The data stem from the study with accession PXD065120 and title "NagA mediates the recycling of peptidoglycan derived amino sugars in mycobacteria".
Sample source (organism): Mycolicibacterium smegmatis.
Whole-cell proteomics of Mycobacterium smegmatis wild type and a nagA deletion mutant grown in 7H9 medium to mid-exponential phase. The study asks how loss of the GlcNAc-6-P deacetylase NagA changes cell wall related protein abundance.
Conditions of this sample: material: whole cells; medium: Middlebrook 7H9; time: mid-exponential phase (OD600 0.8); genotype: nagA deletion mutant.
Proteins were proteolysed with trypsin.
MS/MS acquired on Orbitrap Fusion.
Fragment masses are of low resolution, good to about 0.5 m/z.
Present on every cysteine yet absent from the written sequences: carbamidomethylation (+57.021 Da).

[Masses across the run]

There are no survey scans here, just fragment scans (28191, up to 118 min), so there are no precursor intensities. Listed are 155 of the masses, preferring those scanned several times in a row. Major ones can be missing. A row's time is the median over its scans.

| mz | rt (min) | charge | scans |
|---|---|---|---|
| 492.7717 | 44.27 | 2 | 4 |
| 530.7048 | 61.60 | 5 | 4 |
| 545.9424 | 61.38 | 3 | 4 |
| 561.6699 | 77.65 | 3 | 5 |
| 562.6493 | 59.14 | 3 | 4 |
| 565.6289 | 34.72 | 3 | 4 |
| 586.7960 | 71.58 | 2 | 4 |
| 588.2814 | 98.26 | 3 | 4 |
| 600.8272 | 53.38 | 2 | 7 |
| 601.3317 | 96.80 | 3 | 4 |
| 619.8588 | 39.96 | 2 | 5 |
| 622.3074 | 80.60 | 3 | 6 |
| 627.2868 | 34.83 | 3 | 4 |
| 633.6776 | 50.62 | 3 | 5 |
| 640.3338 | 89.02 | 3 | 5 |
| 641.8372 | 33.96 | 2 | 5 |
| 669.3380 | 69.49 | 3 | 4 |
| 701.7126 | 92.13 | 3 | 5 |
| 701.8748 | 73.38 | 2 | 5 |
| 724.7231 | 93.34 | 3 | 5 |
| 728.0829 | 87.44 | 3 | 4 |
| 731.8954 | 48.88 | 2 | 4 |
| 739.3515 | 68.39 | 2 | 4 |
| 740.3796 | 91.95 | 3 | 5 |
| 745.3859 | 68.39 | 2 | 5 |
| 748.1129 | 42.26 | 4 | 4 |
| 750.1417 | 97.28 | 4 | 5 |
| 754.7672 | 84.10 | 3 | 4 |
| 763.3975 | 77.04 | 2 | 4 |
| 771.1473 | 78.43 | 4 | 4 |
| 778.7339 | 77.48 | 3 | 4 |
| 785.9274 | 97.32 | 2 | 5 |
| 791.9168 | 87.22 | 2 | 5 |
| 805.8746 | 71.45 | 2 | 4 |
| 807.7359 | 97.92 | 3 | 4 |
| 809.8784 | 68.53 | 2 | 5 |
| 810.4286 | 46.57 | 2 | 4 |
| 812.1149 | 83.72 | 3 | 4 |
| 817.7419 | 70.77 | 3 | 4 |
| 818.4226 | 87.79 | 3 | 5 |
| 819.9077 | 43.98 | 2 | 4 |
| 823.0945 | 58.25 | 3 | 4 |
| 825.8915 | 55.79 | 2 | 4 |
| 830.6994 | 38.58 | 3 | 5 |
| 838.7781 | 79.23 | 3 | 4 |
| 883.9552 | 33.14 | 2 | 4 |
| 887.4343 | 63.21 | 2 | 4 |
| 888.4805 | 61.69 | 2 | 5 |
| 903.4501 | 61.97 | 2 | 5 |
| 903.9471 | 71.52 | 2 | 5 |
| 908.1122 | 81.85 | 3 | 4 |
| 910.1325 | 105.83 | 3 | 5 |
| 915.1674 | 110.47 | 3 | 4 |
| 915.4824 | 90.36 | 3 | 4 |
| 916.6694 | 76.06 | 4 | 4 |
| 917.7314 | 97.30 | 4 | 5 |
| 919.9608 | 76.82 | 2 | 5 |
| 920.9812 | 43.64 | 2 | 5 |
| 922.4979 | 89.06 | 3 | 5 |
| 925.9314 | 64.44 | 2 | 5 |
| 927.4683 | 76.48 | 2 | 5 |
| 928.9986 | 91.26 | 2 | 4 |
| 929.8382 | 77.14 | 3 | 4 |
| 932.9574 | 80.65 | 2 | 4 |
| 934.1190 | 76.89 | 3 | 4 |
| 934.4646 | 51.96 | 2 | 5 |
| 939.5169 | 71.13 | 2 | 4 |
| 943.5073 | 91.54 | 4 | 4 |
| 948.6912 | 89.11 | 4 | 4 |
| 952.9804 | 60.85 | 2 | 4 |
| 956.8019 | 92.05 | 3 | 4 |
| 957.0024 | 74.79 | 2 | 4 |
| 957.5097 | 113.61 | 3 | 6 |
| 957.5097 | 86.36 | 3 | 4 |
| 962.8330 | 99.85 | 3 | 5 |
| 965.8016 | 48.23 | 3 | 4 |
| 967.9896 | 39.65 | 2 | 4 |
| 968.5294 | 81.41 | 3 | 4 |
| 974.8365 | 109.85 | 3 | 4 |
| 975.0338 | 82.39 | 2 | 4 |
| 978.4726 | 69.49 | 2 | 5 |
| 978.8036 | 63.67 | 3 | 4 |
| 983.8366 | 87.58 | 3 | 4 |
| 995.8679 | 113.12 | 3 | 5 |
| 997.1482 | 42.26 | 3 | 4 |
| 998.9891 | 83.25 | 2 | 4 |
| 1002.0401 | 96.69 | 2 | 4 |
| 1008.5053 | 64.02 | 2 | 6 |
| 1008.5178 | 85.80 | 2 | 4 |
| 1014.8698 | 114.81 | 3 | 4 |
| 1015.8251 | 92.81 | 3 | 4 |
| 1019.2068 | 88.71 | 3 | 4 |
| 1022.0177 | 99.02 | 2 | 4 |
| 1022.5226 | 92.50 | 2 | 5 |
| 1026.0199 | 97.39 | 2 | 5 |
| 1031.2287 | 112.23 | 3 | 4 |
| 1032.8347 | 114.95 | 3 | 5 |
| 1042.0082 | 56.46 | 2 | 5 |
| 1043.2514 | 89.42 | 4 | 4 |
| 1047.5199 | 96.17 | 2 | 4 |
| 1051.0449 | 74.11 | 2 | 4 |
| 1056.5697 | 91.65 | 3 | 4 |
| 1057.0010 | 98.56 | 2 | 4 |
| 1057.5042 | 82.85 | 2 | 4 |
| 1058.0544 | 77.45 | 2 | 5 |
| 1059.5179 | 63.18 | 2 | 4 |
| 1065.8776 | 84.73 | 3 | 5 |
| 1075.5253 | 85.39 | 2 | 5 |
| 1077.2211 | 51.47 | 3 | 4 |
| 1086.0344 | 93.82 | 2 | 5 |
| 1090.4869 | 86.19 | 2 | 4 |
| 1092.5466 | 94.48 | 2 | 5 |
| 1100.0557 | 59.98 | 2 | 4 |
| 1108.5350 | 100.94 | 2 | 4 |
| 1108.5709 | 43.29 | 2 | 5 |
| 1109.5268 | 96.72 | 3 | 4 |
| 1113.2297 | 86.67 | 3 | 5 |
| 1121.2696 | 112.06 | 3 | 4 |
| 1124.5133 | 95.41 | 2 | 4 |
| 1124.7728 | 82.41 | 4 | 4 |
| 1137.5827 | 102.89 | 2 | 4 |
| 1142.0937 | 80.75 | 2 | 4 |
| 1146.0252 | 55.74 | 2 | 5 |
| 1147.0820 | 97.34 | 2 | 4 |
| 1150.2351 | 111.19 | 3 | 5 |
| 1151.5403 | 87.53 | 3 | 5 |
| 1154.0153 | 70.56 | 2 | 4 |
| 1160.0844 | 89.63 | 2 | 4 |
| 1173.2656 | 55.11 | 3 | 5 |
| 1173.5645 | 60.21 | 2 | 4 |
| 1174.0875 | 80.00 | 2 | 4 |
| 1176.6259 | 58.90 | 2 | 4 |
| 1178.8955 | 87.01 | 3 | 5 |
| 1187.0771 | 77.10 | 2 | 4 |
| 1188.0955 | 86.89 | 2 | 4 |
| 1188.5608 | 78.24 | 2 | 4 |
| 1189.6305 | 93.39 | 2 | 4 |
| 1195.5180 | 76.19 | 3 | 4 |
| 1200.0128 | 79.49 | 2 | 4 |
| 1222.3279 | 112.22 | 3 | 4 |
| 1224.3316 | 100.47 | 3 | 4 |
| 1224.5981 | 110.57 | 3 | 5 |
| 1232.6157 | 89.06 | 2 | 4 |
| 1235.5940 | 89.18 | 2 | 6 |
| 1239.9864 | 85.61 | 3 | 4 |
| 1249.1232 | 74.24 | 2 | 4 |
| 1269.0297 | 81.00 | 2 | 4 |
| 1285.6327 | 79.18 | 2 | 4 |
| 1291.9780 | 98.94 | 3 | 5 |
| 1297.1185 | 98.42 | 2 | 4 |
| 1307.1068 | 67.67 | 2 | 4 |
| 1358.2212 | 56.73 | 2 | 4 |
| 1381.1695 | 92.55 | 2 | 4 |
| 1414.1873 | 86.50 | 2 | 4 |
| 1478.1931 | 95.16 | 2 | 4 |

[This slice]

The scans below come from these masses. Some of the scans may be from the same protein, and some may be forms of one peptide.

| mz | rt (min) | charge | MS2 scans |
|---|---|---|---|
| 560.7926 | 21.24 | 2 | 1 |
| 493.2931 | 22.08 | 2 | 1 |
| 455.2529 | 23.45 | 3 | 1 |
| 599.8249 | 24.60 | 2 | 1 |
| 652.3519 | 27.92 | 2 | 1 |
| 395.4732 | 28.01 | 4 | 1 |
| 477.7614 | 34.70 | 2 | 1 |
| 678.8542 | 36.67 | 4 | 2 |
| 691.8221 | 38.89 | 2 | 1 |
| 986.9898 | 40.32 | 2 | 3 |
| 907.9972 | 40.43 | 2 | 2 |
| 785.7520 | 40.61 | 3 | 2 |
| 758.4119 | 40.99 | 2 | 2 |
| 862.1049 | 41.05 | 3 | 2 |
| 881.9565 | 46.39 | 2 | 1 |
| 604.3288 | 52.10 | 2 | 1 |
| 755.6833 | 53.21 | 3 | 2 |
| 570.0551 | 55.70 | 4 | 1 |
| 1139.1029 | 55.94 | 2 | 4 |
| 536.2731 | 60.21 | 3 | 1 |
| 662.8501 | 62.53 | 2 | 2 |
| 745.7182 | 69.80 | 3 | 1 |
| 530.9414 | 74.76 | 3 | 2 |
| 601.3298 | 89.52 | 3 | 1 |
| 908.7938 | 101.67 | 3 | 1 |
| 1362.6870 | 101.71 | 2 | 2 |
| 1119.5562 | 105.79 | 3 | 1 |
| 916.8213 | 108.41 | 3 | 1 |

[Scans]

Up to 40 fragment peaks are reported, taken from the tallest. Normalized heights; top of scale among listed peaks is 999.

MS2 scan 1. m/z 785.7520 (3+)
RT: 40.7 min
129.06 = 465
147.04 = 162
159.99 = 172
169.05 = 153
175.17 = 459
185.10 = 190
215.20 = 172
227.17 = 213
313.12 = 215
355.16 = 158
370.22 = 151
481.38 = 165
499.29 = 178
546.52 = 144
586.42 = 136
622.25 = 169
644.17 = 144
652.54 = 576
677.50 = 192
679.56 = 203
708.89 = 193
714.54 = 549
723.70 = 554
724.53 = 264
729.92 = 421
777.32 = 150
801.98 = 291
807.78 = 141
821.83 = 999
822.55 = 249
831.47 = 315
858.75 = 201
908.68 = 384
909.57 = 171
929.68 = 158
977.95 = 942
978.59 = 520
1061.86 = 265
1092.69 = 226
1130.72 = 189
Assigned peaks: 821.83 (b17^2+), 714.54 (y8), 129.06 (y1-H2O), 908.68 (y10), 1092.69 (y12), 858.75 (y19^2+), 909.57 (y10 isotope), 147.04 (y1)
Best hit: ADPEKVNPNGGAIALGHPLGATGAK, tentative, 60%

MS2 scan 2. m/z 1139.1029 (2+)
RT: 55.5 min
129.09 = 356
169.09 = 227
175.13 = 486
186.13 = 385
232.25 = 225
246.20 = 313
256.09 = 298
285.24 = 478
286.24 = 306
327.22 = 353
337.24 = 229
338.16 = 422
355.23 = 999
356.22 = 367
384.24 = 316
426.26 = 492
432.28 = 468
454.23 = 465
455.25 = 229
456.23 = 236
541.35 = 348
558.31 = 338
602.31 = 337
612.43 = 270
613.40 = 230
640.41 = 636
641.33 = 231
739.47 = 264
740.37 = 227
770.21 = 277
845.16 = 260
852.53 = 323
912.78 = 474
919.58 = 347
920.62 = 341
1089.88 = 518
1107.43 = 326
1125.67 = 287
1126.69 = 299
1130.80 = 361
Assigned peaks: 355.23 (b4), 640.41 (b6), 1089.88 (y20^2+), 426.26 (a5), 175.13 (y1), 912.78 (y16^2+), 432.28 (y4), 454.23 (b5), 327.22 (a4), 602.31 (y6), 852.53 (y8), 246.20 (y2), 256.09 (a3), 770.21 (y14^2+), 612.43 (y11^2+ or a6), 739.47 (b7), 641.33 (b6 isotope), 337.24 (b4-H2O), 169.09 (a2)
Best hit: VPSAVWVVDTNKEHIAVGEAR, confident, 99%

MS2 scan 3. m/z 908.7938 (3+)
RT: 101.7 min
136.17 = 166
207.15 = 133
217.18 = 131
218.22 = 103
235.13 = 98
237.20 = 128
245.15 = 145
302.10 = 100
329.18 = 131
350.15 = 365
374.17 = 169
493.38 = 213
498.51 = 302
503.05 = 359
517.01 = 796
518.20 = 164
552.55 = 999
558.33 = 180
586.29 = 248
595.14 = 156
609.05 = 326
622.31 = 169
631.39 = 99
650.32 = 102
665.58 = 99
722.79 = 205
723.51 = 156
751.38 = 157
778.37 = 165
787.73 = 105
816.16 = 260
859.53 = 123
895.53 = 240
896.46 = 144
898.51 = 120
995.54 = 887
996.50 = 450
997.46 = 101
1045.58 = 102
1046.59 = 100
Assigned peaks: 552.55 (b10^2+), 995.54 (y8), 517.01 (b9^2+), 996.50 (y8 isotope), 350.15 (b3), 609.05 (b11^2+), 498.51 (y8^2+), 816.16 (b15^2+), 586.29 (b5), 895.53 (b8), 493.38 (y4), 722.79 (b13^2+), 558.33 (a5), 622.31 (y5), 136.17 (imm. Y), 778.37 (b7-H2O or b14-H2O^2+), 751.38 (y6), 896.46 (b8 isotope), 207.15 (a2), 217.18 (b2-H2O), 329.18 (y3-NH3), 898.51 (y7), 787.73 (b14^2+), 218.22 (y2), 665.58 (b12^2+), 235.13 (b2)
Best hit: AYDVHPLVHALLDEGVPFEEFQAK, confident, 99%

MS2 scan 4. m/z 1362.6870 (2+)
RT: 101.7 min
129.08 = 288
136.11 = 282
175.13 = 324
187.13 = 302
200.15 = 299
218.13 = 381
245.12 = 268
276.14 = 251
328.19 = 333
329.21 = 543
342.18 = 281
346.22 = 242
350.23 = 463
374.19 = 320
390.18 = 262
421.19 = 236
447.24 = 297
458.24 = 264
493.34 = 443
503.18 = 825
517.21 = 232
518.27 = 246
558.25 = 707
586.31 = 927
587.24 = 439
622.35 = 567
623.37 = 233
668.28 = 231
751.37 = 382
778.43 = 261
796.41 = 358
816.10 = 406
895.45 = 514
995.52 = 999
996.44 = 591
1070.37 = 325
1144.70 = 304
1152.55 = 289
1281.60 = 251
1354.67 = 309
Same neutral mass as scan 3, in a different charge state and at about the same time. Shared peaks include that scan's b5, b8, b15^2+, y2, y4, y5, y6 and y8.
Assigned peaks: 995.52 (y8), 586.31 (b5), 558.25 (a5), 996.44 (y8 isotope), 622.35 (y5), 329.21 (y3-NH3), 895.45 (b8), 350.23 (b3), 493.34 (y4), 587.24 (b5 isotope), 816.10 (b15^2+), 751.37 (y6), 218.13 (y2), 796.41 (b7), 328.19 (y3-H2O), 1070.37 (y19^2+), 1354.67 (precursor-NH3^2+), 200.15 (y2-H2O), 129.08 (y1-H2O), 136.11 (imm. Y), 778.43 (b7-H2O), 346.22 (y3), 421.19 (a4), 623.37 (y5 isotope)
Best hit: AYDVHPLVHALLDEGVPFEEFQAK, fairly confident, 90%

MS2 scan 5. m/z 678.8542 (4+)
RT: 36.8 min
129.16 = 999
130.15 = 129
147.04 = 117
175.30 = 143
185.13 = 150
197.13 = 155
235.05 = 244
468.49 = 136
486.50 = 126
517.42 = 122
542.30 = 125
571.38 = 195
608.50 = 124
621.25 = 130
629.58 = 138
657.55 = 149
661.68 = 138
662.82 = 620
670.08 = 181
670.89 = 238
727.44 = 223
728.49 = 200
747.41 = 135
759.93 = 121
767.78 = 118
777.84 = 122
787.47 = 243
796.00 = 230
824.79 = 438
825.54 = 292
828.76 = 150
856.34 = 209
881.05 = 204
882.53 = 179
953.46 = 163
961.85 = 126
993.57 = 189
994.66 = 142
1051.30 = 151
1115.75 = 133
Assigned peaks: 129.16 (y1-H2O), 662.82 (y17^3+), 824.79 (y22^3+), 727.44 (b7), 856.34 (b23^3+ or y23-H2O^3+), 993.57 (y17^2+), 953.46 (y8), 1051.30 (y18^2+), 747.41 (b14^2+), 1115.75 (y19^2+), 542.30 (y4), 767.78 (b21^3+), 147.04 (y1)
Best hit: KLAAVEDPAEREALHEQLAVEHEK, fairly confident, 90%

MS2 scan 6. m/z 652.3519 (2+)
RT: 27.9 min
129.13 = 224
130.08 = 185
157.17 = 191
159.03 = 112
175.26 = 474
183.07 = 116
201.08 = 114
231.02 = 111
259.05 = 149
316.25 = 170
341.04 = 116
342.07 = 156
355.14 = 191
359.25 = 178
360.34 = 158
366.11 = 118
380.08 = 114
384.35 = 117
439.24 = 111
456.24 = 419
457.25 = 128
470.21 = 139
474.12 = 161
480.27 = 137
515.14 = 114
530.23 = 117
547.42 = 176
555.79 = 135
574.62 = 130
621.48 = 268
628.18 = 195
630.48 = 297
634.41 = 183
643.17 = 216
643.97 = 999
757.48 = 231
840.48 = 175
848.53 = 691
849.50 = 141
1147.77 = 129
Assigned peaks: 848.53 (y8), 175.26 (y1), 456.24 (b4), 757.48 (b7), 129.13 (a1), 157.17 (y1-H2O), 547.42 (y5), 840.48 (b8-H2O), 316.25 (y3-NH3), 849.50 (y8 isotope), 574.62 (y11^2+), 1147.77 (y11), 457.25 (b4 isotope), 439.24 (b4-NH3)
Best hit: RALDTAETLGTR, confident, 99%

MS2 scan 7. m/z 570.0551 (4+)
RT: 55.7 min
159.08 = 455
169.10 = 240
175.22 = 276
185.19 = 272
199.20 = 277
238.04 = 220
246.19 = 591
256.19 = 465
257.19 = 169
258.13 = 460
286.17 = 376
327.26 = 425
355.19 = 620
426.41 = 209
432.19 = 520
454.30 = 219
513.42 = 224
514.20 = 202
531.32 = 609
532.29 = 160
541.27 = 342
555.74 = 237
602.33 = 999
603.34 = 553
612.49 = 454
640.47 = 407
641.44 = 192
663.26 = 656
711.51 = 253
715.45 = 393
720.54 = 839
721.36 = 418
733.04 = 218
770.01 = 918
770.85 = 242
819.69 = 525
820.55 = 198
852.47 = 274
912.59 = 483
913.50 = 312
Same neutral mass as scan 2, in a different charge state and at about the same time. Shared peaks include that scan's b6, y1, y2, y4, y6, y8, y14^2+ and y16^2+.
Assigned peaks: 602.33 (y6), 770.01 (y14^2+), 720.54 (y13^2+), 663.26 (y12^2+), 355.19 (b4), 531.32 (y5), 246.19 (y2), 819.69 (y15^2+), 432.19 (y4), 912.59 (y16^2+), 256.19 (a3), 159.08 (imm. W), 612.49 (y11^2+), 640.47 (b6), 715.45 (y7), 175.22 (y1), 852.47 (y8), 711.51 (y13-H2O^2+ or a7), 169.10 (a2), 555.74 (y10^2+), 454.30 (b5), 641.44 (b6 isotope), 532.29 (y5 isotope)
Best hit: VPSAVWVVDTNKEHIAVGEAR, confident, 99%

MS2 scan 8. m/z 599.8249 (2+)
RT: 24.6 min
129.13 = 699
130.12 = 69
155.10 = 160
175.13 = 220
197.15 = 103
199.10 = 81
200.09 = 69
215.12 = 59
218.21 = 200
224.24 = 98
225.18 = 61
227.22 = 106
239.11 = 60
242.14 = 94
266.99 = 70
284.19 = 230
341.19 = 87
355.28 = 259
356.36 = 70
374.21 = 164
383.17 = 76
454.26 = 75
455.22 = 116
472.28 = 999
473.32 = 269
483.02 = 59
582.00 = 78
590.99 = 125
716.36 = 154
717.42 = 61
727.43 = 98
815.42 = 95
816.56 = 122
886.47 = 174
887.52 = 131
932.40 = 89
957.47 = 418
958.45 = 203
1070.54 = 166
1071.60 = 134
Assigned peaks: 472.28 (y4), 957.47 (y9), 473.32 (y4 isotope), 175.13 (y1), 958.45 (y9 isotope), 886.47 (y8), 1070.54 (y10), 716.36 (y6), 1071.60 (y10 isotope), 590.99 (precursor-H2O^2+), 455.22 (y4-NH3), 224.24 (b2-H2O), 727.43 (b7), 815.42 (y7), 242.14 (b2), 454.26 (y4-H2O), 717.42 (y6 isotope)
Best hit: KLAAVEDPAER, confident, 99%

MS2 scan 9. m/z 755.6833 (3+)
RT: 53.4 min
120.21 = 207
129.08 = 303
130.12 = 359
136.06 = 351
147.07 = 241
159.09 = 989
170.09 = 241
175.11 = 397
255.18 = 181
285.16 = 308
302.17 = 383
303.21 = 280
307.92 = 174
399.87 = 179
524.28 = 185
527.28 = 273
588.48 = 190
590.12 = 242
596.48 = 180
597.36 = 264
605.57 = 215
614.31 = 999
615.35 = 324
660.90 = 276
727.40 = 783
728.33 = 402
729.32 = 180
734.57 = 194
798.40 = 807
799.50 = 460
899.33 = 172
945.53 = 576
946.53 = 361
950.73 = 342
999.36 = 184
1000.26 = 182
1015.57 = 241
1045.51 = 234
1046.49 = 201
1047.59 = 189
Assigned peaks: 614.31 (y5), 159.09 (imm. W), 798.40 (y7), 727.40 (y6), 945.53 (y8), 799.50 (y7 isotope), 728.33 (y6 isotope), 175.11 (y1), 302.17 (b2), 946.53 (y8 isotope), 615.35 (y5 isotope), 285.16 (y2-H2O), 303.21 (y2), 660.90 (b10^2+), 527.28 (y4), 1045.51 (b8-H2O), 120.21 (imm. F), 734.57 (b11^2+), 399.87 (y7^2+), 307.92 (y5^2+), 899.33 (b7-NH3)
Best hit: WDISREEM(+15.99)EQFALSSHQR, confident, 99%

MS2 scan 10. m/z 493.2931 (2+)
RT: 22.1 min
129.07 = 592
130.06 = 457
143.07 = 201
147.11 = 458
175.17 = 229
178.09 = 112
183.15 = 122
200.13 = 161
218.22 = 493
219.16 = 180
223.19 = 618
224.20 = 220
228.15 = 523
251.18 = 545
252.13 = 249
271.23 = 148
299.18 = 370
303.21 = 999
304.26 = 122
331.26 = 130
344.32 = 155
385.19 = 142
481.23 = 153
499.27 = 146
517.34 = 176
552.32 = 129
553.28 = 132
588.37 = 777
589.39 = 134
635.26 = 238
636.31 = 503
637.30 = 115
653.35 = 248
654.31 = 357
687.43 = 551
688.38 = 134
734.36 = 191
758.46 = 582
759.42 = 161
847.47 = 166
Assigned peaks: 303.21 (y2), 588.37 (y5), 129.07 (b2), 758.46 (y7), 687.43 (y6), 228.15 (b3), 299.18 (b4), 175.17 (y1), 517.34 (y4), 200.13 (a3), 759.42 (y7 isotope), 344.32 (y6^2+), 271.23 (a4), 499.27 (y4-H2O), 589.39 (y5 isotope), 688.38 (y6 isotope)
Best hit: AGVAVAVDKR, confident, 99%

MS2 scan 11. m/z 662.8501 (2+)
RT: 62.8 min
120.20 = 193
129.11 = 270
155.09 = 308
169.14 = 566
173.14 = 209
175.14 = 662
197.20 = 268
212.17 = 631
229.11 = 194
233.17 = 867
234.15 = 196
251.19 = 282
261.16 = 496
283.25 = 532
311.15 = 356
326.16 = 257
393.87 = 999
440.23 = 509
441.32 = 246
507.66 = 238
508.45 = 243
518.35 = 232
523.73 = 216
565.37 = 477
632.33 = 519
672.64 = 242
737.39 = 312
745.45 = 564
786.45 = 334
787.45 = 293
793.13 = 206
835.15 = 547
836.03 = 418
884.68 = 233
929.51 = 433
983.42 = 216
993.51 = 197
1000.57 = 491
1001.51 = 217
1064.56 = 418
Assigned peaks: 233.17 (a2), 175.14 (y1), 745.45 (y6), 632.33 (y5), 261.16 (b2), 1064.56 (y9), 518.35 (y4), 993.51 (y8), 120.20 (imm. F)
Best hit: LFATM(+15.99)LNTLER, confident, 99%

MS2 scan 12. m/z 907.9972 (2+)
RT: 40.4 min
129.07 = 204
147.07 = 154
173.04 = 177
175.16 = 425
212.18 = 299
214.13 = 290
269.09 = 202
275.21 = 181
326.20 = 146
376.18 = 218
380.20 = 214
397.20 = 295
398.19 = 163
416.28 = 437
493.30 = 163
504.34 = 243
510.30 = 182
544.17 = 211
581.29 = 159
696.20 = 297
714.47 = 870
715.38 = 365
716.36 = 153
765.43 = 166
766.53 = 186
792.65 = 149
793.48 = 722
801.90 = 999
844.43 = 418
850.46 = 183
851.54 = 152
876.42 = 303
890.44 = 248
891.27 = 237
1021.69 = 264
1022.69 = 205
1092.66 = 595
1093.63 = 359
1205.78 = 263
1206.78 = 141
Assigned peaks: 801.90 (y18^2+), 714.47 (y8), 1092.66 (y12), 715.38 (y8 isotope), 1093.63 (y12 isotope), 696.20 (y16^2+), 397.20 (a4), 214.13 (b2), 1021.69 (y11), 1205.78 (y13), 890.44 (b10-NH3 or y10-H2O), 504.34 (y6), 376.18 (y4), 1022.69 (y11 isotope), 129.07 (y1-H2O), 766.53 (a9), 275.21 (y3), 147.07 (y1), 851.54 (y9), 792.65 (y18-H2O^2+), 1206.78 (y13 isotope)
Best hit: VNPNGGAIALGHPLGATGAK, confident, 99%

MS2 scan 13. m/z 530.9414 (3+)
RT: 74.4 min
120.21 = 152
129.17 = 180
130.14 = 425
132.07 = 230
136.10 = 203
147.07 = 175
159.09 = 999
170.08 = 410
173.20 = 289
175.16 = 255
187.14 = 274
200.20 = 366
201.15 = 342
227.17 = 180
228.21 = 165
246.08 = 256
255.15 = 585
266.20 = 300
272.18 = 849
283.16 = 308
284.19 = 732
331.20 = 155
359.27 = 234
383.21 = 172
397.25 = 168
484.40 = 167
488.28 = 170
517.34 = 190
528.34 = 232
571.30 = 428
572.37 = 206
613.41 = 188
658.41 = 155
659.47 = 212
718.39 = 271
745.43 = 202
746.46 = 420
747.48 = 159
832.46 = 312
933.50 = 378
Assigned peaks: 159.09 (imm. W), 272.18 (a2), 284.19 (y2), 571.30 (y5), 130.14 (y1-NH3), 933.50 (y8), 832.46 (y7), 266.20 (y2-H2O), 718.39 (y6), 572.37 (y5 isotope), 129.17 (y1-H2O), 147.07 (y1), 383.21 (y3), 484.40 (y4), 658.41 (b6), 120.21 (imm. F)
Best hit: WLGGMLTNFSTVHK, confident, 99%

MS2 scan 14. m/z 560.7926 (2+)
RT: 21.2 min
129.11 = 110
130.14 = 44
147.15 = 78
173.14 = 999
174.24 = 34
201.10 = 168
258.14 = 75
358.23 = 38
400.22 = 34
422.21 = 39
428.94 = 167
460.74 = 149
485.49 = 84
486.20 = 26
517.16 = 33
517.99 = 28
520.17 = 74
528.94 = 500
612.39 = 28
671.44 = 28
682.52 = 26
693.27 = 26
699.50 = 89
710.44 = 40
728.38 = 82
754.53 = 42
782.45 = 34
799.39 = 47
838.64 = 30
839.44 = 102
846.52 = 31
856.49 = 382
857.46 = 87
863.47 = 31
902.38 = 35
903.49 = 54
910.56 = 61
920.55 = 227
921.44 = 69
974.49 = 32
Assigned peaks: 173.14 (a2), 920.55 (y8), 201.10 (b2), 460.74 (y8^2+), 129.11 (y1-H2O), 699.50 (b7), 147.15 (y1), 520.17 (y4-NH3), 921.44 (y8 isotope), 903.49 (y8-NH3), 422.21 (y3), 902.38 (y8-H2O), 974.49 (b9), 863.47 (y7), 671.44 (a7), 693.27 (y5), 682.52 (b7-NH3)
Best hit: SLGGIRDM(+15.99)QK, confident, 99%

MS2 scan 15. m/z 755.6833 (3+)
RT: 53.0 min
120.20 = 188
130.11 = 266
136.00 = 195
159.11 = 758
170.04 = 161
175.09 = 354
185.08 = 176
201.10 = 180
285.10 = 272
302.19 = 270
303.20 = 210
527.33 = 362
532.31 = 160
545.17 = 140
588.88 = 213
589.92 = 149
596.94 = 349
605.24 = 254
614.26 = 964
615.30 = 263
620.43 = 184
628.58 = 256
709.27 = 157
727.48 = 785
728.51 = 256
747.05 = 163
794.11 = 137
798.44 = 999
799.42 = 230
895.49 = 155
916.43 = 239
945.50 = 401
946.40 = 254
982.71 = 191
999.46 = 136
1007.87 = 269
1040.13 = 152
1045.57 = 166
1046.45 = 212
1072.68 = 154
Same precursor as scan 9 and at about the same time. Shared peaks include that scan's b2, y1, y2, y4, y5, y6, y7 and y8.
Assigned peaks: 798.44 (y7), 614.26 (y5), 727.48 (y6), 159.11 (imm. W), 945.50 (y8), 527.33 (y4), 175.09 (y1), 596.94 (b9^2+), 285.10 (y2-H2O or b2-NH3), 302.19 (b2), 615.30 (y5 isotope), 728.51 (y6 isotope), 946.40 (y8 isotope), 916.43 (b7), 799.42 (y7 isotope), 1046.45 (b8-NH3 or b17^2+), 303.20 (y2), 982.71 (y16^2+), 120.20 (imm. F), 532.31 (b8^2+), 1040.13 (y17^2+)
Best hit: WDISREEM(+15.99)EQFALSSHQR, confident, 99%

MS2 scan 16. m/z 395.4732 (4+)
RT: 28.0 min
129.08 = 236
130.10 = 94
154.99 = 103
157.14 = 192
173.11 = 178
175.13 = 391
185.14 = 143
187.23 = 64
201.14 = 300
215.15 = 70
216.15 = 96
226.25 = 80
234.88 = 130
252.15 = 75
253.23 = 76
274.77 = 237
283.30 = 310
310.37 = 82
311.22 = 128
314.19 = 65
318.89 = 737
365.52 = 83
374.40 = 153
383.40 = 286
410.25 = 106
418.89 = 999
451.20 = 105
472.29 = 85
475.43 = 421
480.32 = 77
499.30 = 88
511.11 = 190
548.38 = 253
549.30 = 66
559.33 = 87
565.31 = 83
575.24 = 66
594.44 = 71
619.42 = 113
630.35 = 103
Assigned peaks: 418.89 (y7^2+), 318.89 (y5^2+), 475.43 (y8^2+), 175.13 (y1), 283.30 (y4^2+), 383.40 (y6^2+), 511.11 (y9^2+), 234.88 (y3^2+), 311.22 (b3-H2O), 619.42 (y5-NH3), 451.20 (y3-NH3), 630.35 (b6), 216.15 (b2), 559.33 (b5), 472.29 (b9^2+), 565.31 (y4), 575.24 (y10^2+), 314.19 (y2-NH3)
Best hit: SKLTEALAEAPHRR, confident, 99%

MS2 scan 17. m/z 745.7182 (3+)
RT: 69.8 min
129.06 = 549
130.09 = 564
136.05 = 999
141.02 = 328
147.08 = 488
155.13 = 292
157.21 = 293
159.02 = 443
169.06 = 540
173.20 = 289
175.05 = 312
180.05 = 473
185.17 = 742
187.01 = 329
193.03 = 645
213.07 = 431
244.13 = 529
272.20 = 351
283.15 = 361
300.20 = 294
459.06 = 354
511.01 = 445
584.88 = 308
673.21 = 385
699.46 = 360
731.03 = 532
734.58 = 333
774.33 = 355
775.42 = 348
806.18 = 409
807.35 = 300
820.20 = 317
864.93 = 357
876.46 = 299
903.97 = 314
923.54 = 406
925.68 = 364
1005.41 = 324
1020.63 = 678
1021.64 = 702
Assigned peaks: 136.05 (imm. Y), 1020.63 (y9), 129.06 (b2), 244.13 (b3), 147.08 (y1), 923.54 (y8), 1005.41 (b10)
Best hit: GADPVM(+15.99)M(+15.99)LTGPIPATEYALKK, fairly confident, 90%

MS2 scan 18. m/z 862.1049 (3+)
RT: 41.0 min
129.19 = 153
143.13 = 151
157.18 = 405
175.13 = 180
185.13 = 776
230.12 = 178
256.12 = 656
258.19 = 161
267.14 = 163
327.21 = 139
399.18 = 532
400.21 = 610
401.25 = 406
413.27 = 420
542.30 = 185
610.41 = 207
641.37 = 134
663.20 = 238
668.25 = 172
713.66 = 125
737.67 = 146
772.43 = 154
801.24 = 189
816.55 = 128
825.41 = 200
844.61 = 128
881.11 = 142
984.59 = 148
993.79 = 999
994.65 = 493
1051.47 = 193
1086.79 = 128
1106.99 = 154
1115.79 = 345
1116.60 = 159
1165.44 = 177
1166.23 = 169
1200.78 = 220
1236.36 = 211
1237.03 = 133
Against scan 5, this peptide measures about 128.09 Da lighter. Shared peaks include scan 5's y4, y17^2+, y18^2+ and y19^2+. Shifted by that mass: scan 5's y8 to 825.41 (y7 here).
Assigned peaks: 993.79 (y17^2+), 185.13 (b2), 256.12 (b3), 413.27 (y3), 157.18 (a2), 1115.79 (y19^2+), 1200.78 (y21^2+), 1236.36 (y22^2+), 610.41 (y10^2+), 825.41 (y7), 1051.47 (y18^2+), 542.30 (y4), 1165.44 (y20^2+), 258.19 (y2-H2O), 1106.99 (y19-NH3^2+ or y19-H2O^2+), 984.59 (y17-H2O^2+), 327.21 (a4), 641.37 (y5), 816.55 (b15^2+), 1086.79 (b20^2+)
Best hit: LAAVEDPAEREALHEQLAVEHEK, confident, 99%

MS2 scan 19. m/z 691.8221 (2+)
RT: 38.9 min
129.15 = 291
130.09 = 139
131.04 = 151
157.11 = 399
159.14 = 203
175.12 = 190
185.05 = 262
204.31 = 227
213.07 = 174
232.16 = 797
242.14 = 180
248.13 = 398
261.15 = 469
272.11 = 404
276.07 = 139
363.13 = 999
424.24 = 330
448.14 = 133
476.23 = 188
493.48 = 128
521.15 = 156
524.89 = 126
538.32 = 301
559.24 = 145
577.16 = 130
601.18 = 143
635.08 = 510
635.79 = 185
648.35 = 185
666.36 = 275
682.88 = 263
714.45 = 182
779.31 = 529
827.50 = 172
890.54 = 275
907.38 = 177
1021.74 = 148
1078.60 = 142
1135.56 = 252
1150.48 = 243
Assigned peaks: 363.13 (b3), 779.31 (y7), 261.15 (y3), 248.13 (b2), 424.24 (y4), 538.32 (y5), 129.15 (y1-H2O), 890.54 (y8-NH3), 666.36 (y6), 682.88 (precursor-H2O^2+), 1135.56 (y10), 204.31 (y2), 476.23 (b4), 648.35 (y11^2+ or y6-H2O), 907.38 (y8), 827.50 (b7-H2O), 448.14 (a4)
Best hit: SCDLQLQNYGGK, confident, 99%

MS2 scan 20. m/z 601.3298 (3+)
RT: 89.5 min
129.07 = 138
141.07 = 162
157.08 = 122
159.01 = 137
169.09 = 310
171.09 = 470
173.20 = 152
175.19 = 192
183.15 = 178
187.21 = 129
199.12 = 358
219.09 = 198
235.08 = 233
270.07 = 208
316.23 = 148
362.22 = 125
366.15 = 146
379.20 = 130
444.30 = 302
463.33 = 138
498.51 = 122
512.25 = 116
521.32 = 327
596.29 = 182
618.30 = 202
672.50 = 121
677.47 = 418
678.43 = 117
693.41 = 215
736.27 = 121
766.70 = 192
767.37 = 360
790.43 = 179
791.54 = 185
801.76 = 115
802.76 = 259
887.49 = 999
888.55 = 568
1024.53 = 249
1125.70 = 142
Assigned peaks: 887.49 (y9), 888.55 (y9 isotope), 171.09 (a2), 677.47 (y7 or b6), 767.37 (y14^2+), 199.12 (b2), 521.32 (y5), 444.30 (y9^2+), 802.76 (y15^2+), 1024.53 (y10), 693.41 (y13^2+), 270.07 (b3), 175.19 (y1), 790.43 (y8), 1125.70 (y11 or b10), 379.20 (y3), 362.22 (y3-NH3), 157.08 (y1-H2O)
Best hit: TPAFFLTHPLGVAAFGR, confident, 99%

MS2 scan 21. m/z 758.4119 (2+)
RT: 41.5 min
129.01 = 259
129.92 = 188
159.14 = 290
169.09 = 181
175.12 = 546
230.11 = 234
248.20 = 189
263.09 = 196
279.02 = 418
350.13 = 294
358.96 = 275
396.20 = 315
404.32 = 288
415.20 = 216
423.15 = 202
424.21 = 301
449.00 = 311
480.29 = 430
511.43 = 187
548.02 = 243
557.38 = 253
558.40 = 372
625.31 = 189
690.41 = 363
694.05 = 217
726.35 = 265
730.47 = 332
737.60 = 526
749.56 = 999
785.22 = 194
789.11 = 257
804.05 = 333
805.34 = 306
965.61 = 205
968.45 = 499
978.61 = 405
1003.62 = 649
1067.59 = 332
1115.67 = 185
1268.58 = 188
Assigned peaks: 749.56 (precursor-H2O^2+), 978.61 (y10), 558.40 (y11^2+), 404.32 (y4), 129.01 (y1-H2O), 230.11 (y2-H2O), 694.05 (y14^2+), 965.61 (b10), 248.20 (y2), 1268.58 (b13), 1115.67 (y11)
Best hit: ETVAHGGTVLFVGTK, fairly confident, 90%

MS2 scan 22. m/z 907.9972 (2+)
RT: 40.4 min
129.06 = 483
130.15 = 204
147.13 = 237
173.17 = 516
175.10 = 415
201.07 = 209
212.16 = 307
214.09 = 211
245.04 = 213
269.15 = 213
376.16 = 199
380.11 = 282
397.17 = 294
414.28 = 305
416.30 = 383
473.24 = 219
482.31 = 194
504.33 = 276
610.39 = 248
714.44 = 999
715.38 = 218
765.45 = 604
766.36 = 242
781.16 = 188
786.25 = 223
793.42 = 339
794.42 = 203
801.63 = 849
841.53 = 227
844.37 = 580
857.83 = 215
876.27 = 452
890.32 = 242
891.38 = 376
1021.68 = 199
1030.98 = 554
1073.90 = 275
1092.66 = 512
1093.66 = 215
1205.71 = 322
Same precursor as scan 12 and at about the same time. The peaks in common include scan 12's y1, y4, y6, y8, y11, y12, y13 and y18^2+.
Assigned peaks: 714.44 (y8), 801.63 (y18^2+), 1092.66 (y12), 129.06 (y1-H2O), 1205.71 (y13), 397.17 (a4), 504.33 (y6), 610.39 (b7), 147.13 (y1), 715.38 (y8 isotope), 1093.66 (y12 isotope), 214.09 (b2), 201.07 (y2-NH3), 794.42 (b9), 376.16 (y4), 1021.68 (y11), 482.31 (b5)
Best hit: VNPNGGAIALGHPLGATGAK, fairly confident, 90%

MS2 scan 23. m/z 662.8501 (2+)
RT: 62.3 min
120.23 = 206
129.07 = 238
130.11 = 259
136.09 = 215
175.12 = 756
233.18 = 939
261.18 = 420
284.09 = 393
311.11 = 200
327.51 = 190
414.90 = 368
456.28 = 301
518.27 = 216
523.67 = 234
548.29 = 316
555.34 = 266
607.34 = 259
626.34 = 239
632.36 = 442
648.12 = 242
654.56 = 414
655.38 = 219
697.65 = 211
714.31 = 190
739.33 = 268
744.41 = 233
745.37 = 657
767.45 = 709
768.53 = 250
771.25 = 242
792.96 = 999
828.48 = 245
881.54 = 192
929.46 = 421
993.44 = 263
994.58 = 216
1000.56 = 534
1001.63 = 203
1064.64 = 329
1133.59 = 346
The same precursor as scan 11. The peaks in common include that scan's b2, y1, y4, y5, y6, y8 and y9.
Assigned peaks: 233.18 (a2), 175.12 (y1), 745.37 (y6), 632.36 (y5), 261.18 (b2), 1133.59 (b10-NH3), 1064.64 (y9), 993.44 (y8), 518.27 (y4), 120.23 (imm. F)
Best hit: LFATM(+15.99)LNTLER, confident, 99%

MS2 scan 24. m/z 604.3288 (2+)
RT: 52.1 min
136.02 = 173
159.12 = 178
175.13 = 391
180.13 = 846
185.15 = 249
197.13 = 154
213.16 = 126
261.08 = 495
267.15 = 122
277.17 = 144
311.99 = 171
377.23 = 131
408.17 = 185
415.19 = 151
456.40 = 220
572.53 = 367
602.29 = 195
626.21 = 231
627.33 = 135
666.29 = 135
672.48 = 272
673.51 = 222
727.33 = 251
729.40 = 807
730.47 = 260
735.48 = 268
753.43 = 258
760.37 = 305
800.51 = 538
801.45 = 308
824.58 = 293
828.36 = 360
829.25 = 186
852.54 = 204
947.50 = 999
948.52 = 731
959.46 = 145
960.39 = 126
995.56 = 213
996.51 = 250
Assigned peaks: 947.50 (y9), 729.40 (y7), 948.52 (y9 isotope), 800.51 (y8), 261.08 (b2), 175.13 (y1), 801.45 (y8 isotope), 672.48 (y6), 730.47 (y7 isotope), 408.17 (b3)
Best hit: IM(+15.99)FAGPVTTVR, confident, 99%

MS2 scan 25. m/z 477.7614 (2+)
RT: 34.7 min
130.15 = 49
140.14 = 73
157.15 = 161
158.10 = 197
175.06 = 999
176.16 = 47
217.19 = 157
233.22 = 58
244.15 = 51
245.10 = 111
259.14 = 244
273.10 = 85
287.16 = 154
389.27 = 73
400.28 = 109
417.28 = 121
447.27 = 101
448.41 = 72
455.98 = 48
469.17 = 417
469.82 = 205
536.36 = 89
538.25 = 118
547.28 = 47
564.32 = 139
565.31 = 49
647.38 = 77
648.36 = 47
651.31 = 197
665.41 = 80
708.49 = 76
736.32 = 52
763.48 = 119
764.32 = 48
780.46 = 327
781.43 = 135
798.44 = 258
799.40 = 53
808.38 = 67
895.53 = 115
Assigned peaks: 175.06 (y1), 469.17 (precursor-H2O^2+), 780.46 (b6), 798.44 (y6), 651.31 (y5), 158.10 (y1-NH3), 157.15 (y1-H2O), 287.16 (b2-NH3), 564.32 (b4), 417.28 (b3), 763.48 (b6-NH3), 538.25 (y4), 400.28 (b3-NH3), 536.36 (a4), 273.10 (y2-NH3), 665.41 (b5), 647.38 (b5-H2O), 389.27 (a3), 799.40 (y6 isotope), 565.31 (b4 isotope), 764.32 (b6-NH3 isotope), 547.28 (b4-NH3)
Best hit: RFIFTDR, confident, 99%

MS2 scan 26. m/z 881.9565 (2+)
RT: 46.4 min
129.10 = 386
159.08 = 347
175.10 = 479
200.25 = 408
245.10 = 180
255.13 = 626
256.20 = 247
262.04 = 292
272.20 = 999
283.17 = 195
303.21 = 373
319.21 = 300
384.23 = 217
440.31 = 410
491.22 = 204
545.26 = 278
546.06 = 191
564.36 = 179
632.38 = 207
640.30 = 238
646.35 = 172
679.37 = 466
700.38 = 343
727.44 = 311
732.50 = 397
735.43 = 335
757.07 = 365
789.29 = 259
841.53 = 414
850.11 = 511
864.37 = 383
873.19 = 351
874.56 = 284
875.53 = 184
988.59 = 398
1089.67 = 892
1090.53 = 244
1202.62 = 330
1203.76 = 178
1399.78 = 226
Assigned peaks: 272.20 (a2), 1089.67 (y9), 175.10 (y1), 440.31 (y3), 988.59 (y8), 732.50 (y13^2+), 303.21 (y2), 873.19 (precursor-H2O^2+), 1202.62 (y10), 727.44 (y6), 874.56 (y7), 545.26 (y9^2+), 789.29 (y14^2+), 1090.53 (y9 isotope), 640.30 (y5), 283.17 (b2-NH3), 875.53 (y7 isotope), 1203.76 (y10 isotope), 646.35 (a6)
Best hit: WLGGM(+15.99)LTNFSTVHKR, confident, 99%

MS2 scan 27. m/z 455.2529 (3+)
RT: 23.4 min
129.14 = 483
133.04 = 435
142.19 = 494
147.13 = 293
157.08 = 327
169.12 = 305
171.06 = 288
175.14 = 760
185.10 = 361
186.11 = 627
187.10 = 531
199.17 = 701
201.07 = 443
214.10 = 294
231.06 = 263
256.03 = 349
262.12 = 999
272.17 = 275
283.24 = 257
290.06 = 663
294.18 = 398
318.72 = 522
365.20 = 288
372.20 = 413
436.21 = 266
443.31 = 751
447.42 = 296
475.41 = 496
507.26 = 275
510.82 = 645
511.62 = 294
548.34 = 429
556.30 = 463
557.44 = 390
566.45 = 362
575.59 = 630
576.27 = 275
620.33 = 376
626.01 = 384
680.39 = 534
Against scan 16, the neutral mass is about 215.13 Da lighter. The peaks in common include scan 16's y1, y4^2+, y8^2+, y9^2+ and y10^2+.
Assigned peaks: 175.14 (y1), 510.82 (y9^2+), 575.59 (y10^2+), 475.41 (y8^2+), 626.01 (y11^2+), 256.03 (y6^3+), 157.08 (y1-H2O), 283.24 (y4^2+)
Best hit: LTEALAEAPHRR, confident, 99%

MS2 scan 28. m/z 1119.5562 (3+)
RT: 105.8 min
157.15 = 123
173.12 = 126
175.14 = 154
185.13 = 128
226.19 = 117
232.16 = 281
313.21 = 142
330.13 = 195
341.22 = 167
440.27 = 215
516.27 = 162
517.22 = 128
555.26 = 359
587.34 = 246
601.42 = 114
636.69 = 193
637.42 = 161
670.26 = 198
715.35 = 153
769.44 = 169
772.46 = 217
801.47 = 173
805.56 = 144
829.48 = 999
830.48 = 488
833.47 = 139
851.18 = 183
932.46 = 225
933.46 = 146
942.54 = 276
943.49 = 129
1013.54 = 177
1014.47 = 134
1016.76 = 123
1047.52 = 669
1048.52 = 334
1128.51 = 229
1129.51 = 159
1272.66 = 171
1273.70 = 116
Assigned peaks: 829.48 (y9), 1047.52 (b9), 830.48 (y9 isotope), 1048.52 (b9 isotope), 232.16 (y2), 942.54 (y10), 587.34 (y6), 1128.51 (y12), 932.46 (b8), 772.46 (y8), 330.13 (b3-H2O), 851.18 (b16^2+), 1013.54 (y11), 801.47 (b15^2+), 1272.66 (b12), 516.27 (y5), 1129.51 (y12 isotope), 175.14 (y1), 715.35 (y7), 933.46 (b8 isotope), 833.47 (b7), 1014.47 (y11 isotope), 943.49 (y10 isotope), 173.12 (a2 or y3^2+), 157.15 (y1-H2O), 1273.70 (b12 isotope), 601.42 (b11^2+ or b5-H2O)
Best hit: SIFDRVDVDPGAVDDVIVGCVDAIGGQAGNIGR, confident, 99%

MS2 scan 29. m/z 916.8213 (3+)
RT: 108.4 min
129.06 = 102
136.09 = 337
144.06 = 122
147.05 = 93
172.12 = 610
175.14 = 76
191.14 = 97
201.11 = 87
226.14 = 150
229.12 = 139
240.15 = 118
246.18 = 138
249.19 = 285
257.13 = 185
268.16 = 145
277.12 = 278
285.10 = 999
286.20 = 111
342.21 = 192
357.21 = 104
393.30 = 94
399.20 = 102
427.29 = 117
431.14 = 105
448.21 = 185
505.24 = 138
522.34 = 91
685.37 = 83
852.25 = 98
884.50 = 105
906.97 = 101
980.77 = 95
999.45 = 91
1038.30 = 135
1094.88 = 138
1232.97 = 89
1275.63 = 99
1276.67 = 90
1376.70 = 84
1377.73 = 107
Assigned peaks: 285.10 (b3), 172.12 (b2), 136.09 (imm. Y), 448.21 (b4), 257.13 (a3), 268.16 (b3-NH3), 229.12 (y2-NH3), 246.18 (y2), 505.24 (y4-NH3), 1094.88 (y18^2+), 1038.30 (y17^2+), 144.06 (a2), 431.14 (b4-NH3), 884.50 (y7), 129.06 (y1-H2O), 1275.63 (y10), 980.77 (y16^2+), 393.30 (y3), 147.05 (y1), 522.34 (y4), 999.45 (y8), 1276.67 (y10 isotope), 1232.97 (y20^2+), 1376.70 (y11), 685.37 (y5)
Best hit: NGIYIIDLQQTLTYIDKAYEFVK, confident, 99%

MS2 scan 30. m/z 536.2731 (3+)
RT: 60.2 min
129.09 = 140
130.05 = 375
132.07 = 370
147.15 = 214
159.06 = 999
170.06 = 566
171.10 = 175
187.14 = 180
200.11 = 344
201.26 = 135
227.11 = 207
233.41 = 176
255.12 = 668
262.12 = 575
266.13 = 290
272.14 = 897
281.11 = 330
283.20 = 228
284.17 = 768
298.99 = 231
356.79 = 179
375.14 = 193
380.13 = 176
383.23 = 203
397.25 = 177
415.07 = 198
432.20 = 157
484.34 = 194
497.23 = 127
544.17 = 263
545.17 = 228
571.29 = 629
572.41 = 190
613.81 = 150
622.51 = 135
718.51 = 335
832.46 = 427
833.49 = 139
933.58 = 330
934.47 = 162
Compared with scan 13, the neutral mass is about 16.00 Da heavier. Shared peaks include scan 13's y1, y2, y3, y4, y5, y6, y7 and y8.
Assigned peaks: 159.06 (imm. W), 272.14 (a2), 284.17 (y2), 571.29 (y5), 832.46 (y7), 718.51 (y6), 933.58 (y8), 266.13 (y2-H2O), 147.15 (y1), 383.23 (y3), 484.34 (y4), 572.41 (y5 isotope), 934.47 (y8 isotope), 129.09 (y1-H2O), 833.49 (y7 isotope)
Best hit: WLGGM(+15.99)LTNFSTVHK, confident, 99%

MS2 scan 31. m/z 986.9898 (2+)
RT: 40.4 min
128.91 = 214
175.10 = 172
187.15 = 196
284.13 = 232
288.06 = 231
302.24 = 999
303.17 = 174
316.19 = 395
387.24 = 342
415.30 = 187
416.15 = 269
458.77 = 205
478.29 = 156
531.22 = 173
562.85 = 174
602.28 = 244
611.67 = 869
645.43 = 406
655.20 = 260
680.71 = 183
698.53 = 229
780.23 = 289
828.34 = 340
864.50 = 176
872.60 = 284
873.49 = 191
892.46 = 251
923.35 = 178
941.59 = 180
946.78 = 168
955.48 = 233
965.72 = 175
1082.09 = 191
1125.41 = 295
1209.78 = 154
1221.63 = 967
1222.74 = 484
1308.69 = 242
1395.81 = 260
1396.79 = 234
Assigned peaks: 302.24 (b3), 1221.63 (y10), 611.67 (y10^2+), 1222.74 (y10 isotope), 645.43 (y5), 387.24 (a4), 780.23 (y13^2+), 872.60 (y7), 416.15 (y3), 1395.81 (y12), 655.20 (y11^2+), 1308.69 (y11), 1396.79 (y12 isotope), 284.13 (b3-H2O), 288.06 (y2), 698.53 (y12^2+), 187.15 (b2), 873.49 (y7 isotope), 415.30 (b4), 562.85 (y9^2+), 175.10 (y1)
Best hit: VSDLYSSPHDQVTQQLR, confident, 99%

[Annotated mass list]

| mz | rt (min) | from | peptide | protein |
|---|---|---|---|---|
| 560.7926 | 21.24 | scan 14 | SLGGIRDM(+15.99)QK | rpsB |
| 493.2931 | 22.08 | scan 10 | AGVAVAVDKR | Phosphoglycerate mutase (I7GCI6) |
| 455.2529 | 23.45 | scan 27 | LTEALAEAPHRR | Propionyl-CoA carboxylase beta chain (A0R0B6) |
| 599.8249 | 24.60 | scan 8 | KLAAVEDPAER | Propionyl-CoA carboxylase beta chain (A0R0B6) |
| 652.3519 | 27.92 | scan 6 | RALDTAETLGTR | Phosphoglycerate mutase (I7GCI6) |
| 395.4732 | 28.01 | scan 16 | SKLTEALAEAPHRR | Propionyl-CoA carboxylase beta chain (A0R0B6) |
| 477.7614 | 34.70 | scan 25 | RFIFTDR | rpsB |
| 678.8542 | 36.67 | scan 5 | KLAAVEDPAEREALHEQLAVEHEK | Propionyl-CoA carboxylase beta chain (A0R0B6) |
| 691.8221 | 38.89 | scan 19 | SCDLQLQNYGGK | rraA |
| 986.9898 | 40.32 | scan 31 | VSDLYSSPHDQVTQQLR | Major membrane protein I (MMP-I) (I7FQA7) |
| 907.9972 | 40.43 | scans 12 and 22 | VNPNGGAIALGHPLGATGAK | Acetyl-CoA acetyltransferase (A0R4Z5) |
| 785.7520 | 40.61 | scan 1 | ADPEKVNPNGGAIALGHPLGATGAK (uncertain) | Acetyl-CoA acetyltransferase (A0R4Z5), if the peptide is right |
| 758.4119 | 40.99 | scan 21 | ETVAHGGTVLFVGTK | rpsB |
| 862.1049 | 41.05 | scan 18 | LAAVEDPAEREALHEQLAVEHEK | Propionyl-CoA carboxylase beta chain (A0R0B6) |
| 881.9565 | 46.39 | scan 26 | WLGGM(+15.99)LTNFSTVHKR | rpsB |
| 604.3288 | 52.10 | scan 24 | IM(+15.99)FAGPVTTVR | rraA |
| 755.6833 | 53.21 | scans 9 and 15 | WDISREEM(+15.99)EQFALSSHQR | Acetyl-CoA acetyltransferase (A0R4Z5) |
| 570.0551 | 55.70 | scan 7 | VPSAVWVVDTNKEHIAVGEAR | rpsB |
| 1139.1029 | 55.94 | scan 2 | VPSAVWVVDTNKEHIAVGEAR | rpsB |
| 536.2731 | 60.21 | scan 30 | WLGGM(+15.99)LTNFSTVHK | rpsB |
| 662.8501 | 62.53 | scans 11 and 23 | LFATM(+15.99)LNTLER | Acetyl-CoA acetyltransferase (A0R4Z5) |
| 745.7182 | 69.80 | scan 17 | GADPVM(+15.99)M(+15.99)LTGPIPATEYALKK | Acetyl-CoA acetyltransferase (A0R4Z5) |
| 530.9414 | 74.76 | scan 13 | WLGGMLTNFSTVHK | rpsB |
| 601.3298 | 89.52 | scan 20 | TPAFFLTHPLGVAAFGR | Major membrane protein I (MMP-I) (I7FQA7) |
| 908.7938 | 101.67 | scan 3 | AYDVHPLVHALLDEGVPFEEFQAK | Propionyl-CoA carboxylase beta chain (A0R0B6) |
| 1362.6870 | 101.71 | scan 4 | AYDVHPLVHALLDEGVPFEEFQAK | Propionyl-CoA carboxylase beta chain (A0R0B6) |
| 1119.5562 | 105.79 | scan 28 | SIFDRVDVDPGAVDDVIVGCVDAIGGQAGNIGR | Acetyl-CoA acetyltransferase (A0R4Z5) |
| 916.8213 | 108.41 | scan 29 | NGIYIIDLQQTLTYIDKAYEFVK | rpsB |

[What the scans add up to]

- Scans 2, 7, 13, 14, 21, 25, 26, 29 and 30: 7 peptides of Small ribosomal subunit protein uS2 (rpsB, A0QVB8). These scans cover residues 29-73, 96-110 and 147-177 of its 277 residues.
- Scans 3, 4, 5, 8, 16, 18 and 27: 6 peptides of Propionyl-CoA carboxylase beta chain (MSMEG_4329, A0R0B6). These scans cover residues 241-264, 405-428 and 453-466 of its 474 residues.
- Scans 6 and 10: 2 peptides of Phosphoglycerate mutase (MSMEI_4467, I7GCI6). These scans cover residues 60-81 of its 226 residues.
- Scans 9, 11, 12, 15, 17, 22, 23 and 28: 5 peptides of Acetyl-CoA acetyltransferase (MSMEG_6008, A0R4Z5). These scans cover residues 36-68, 168-185, 272-292 and 327-357 of its 382 residues. Scan 1 may belong here too.
- Scans 19 and 24: 2 peptides of Putative 4-hydroxy-4-methyl-2-oxoglutarate aldolase (rraA, A0R664). These scans cover residues 21-43 of its 159 residues.
- Scans 20 and 31: 2 peptides of Major membrane protein I (MMP-I) (MSMEI_4424, I7FQA7). These scans cover residues 105-121 and 175-191 of its 307 residues.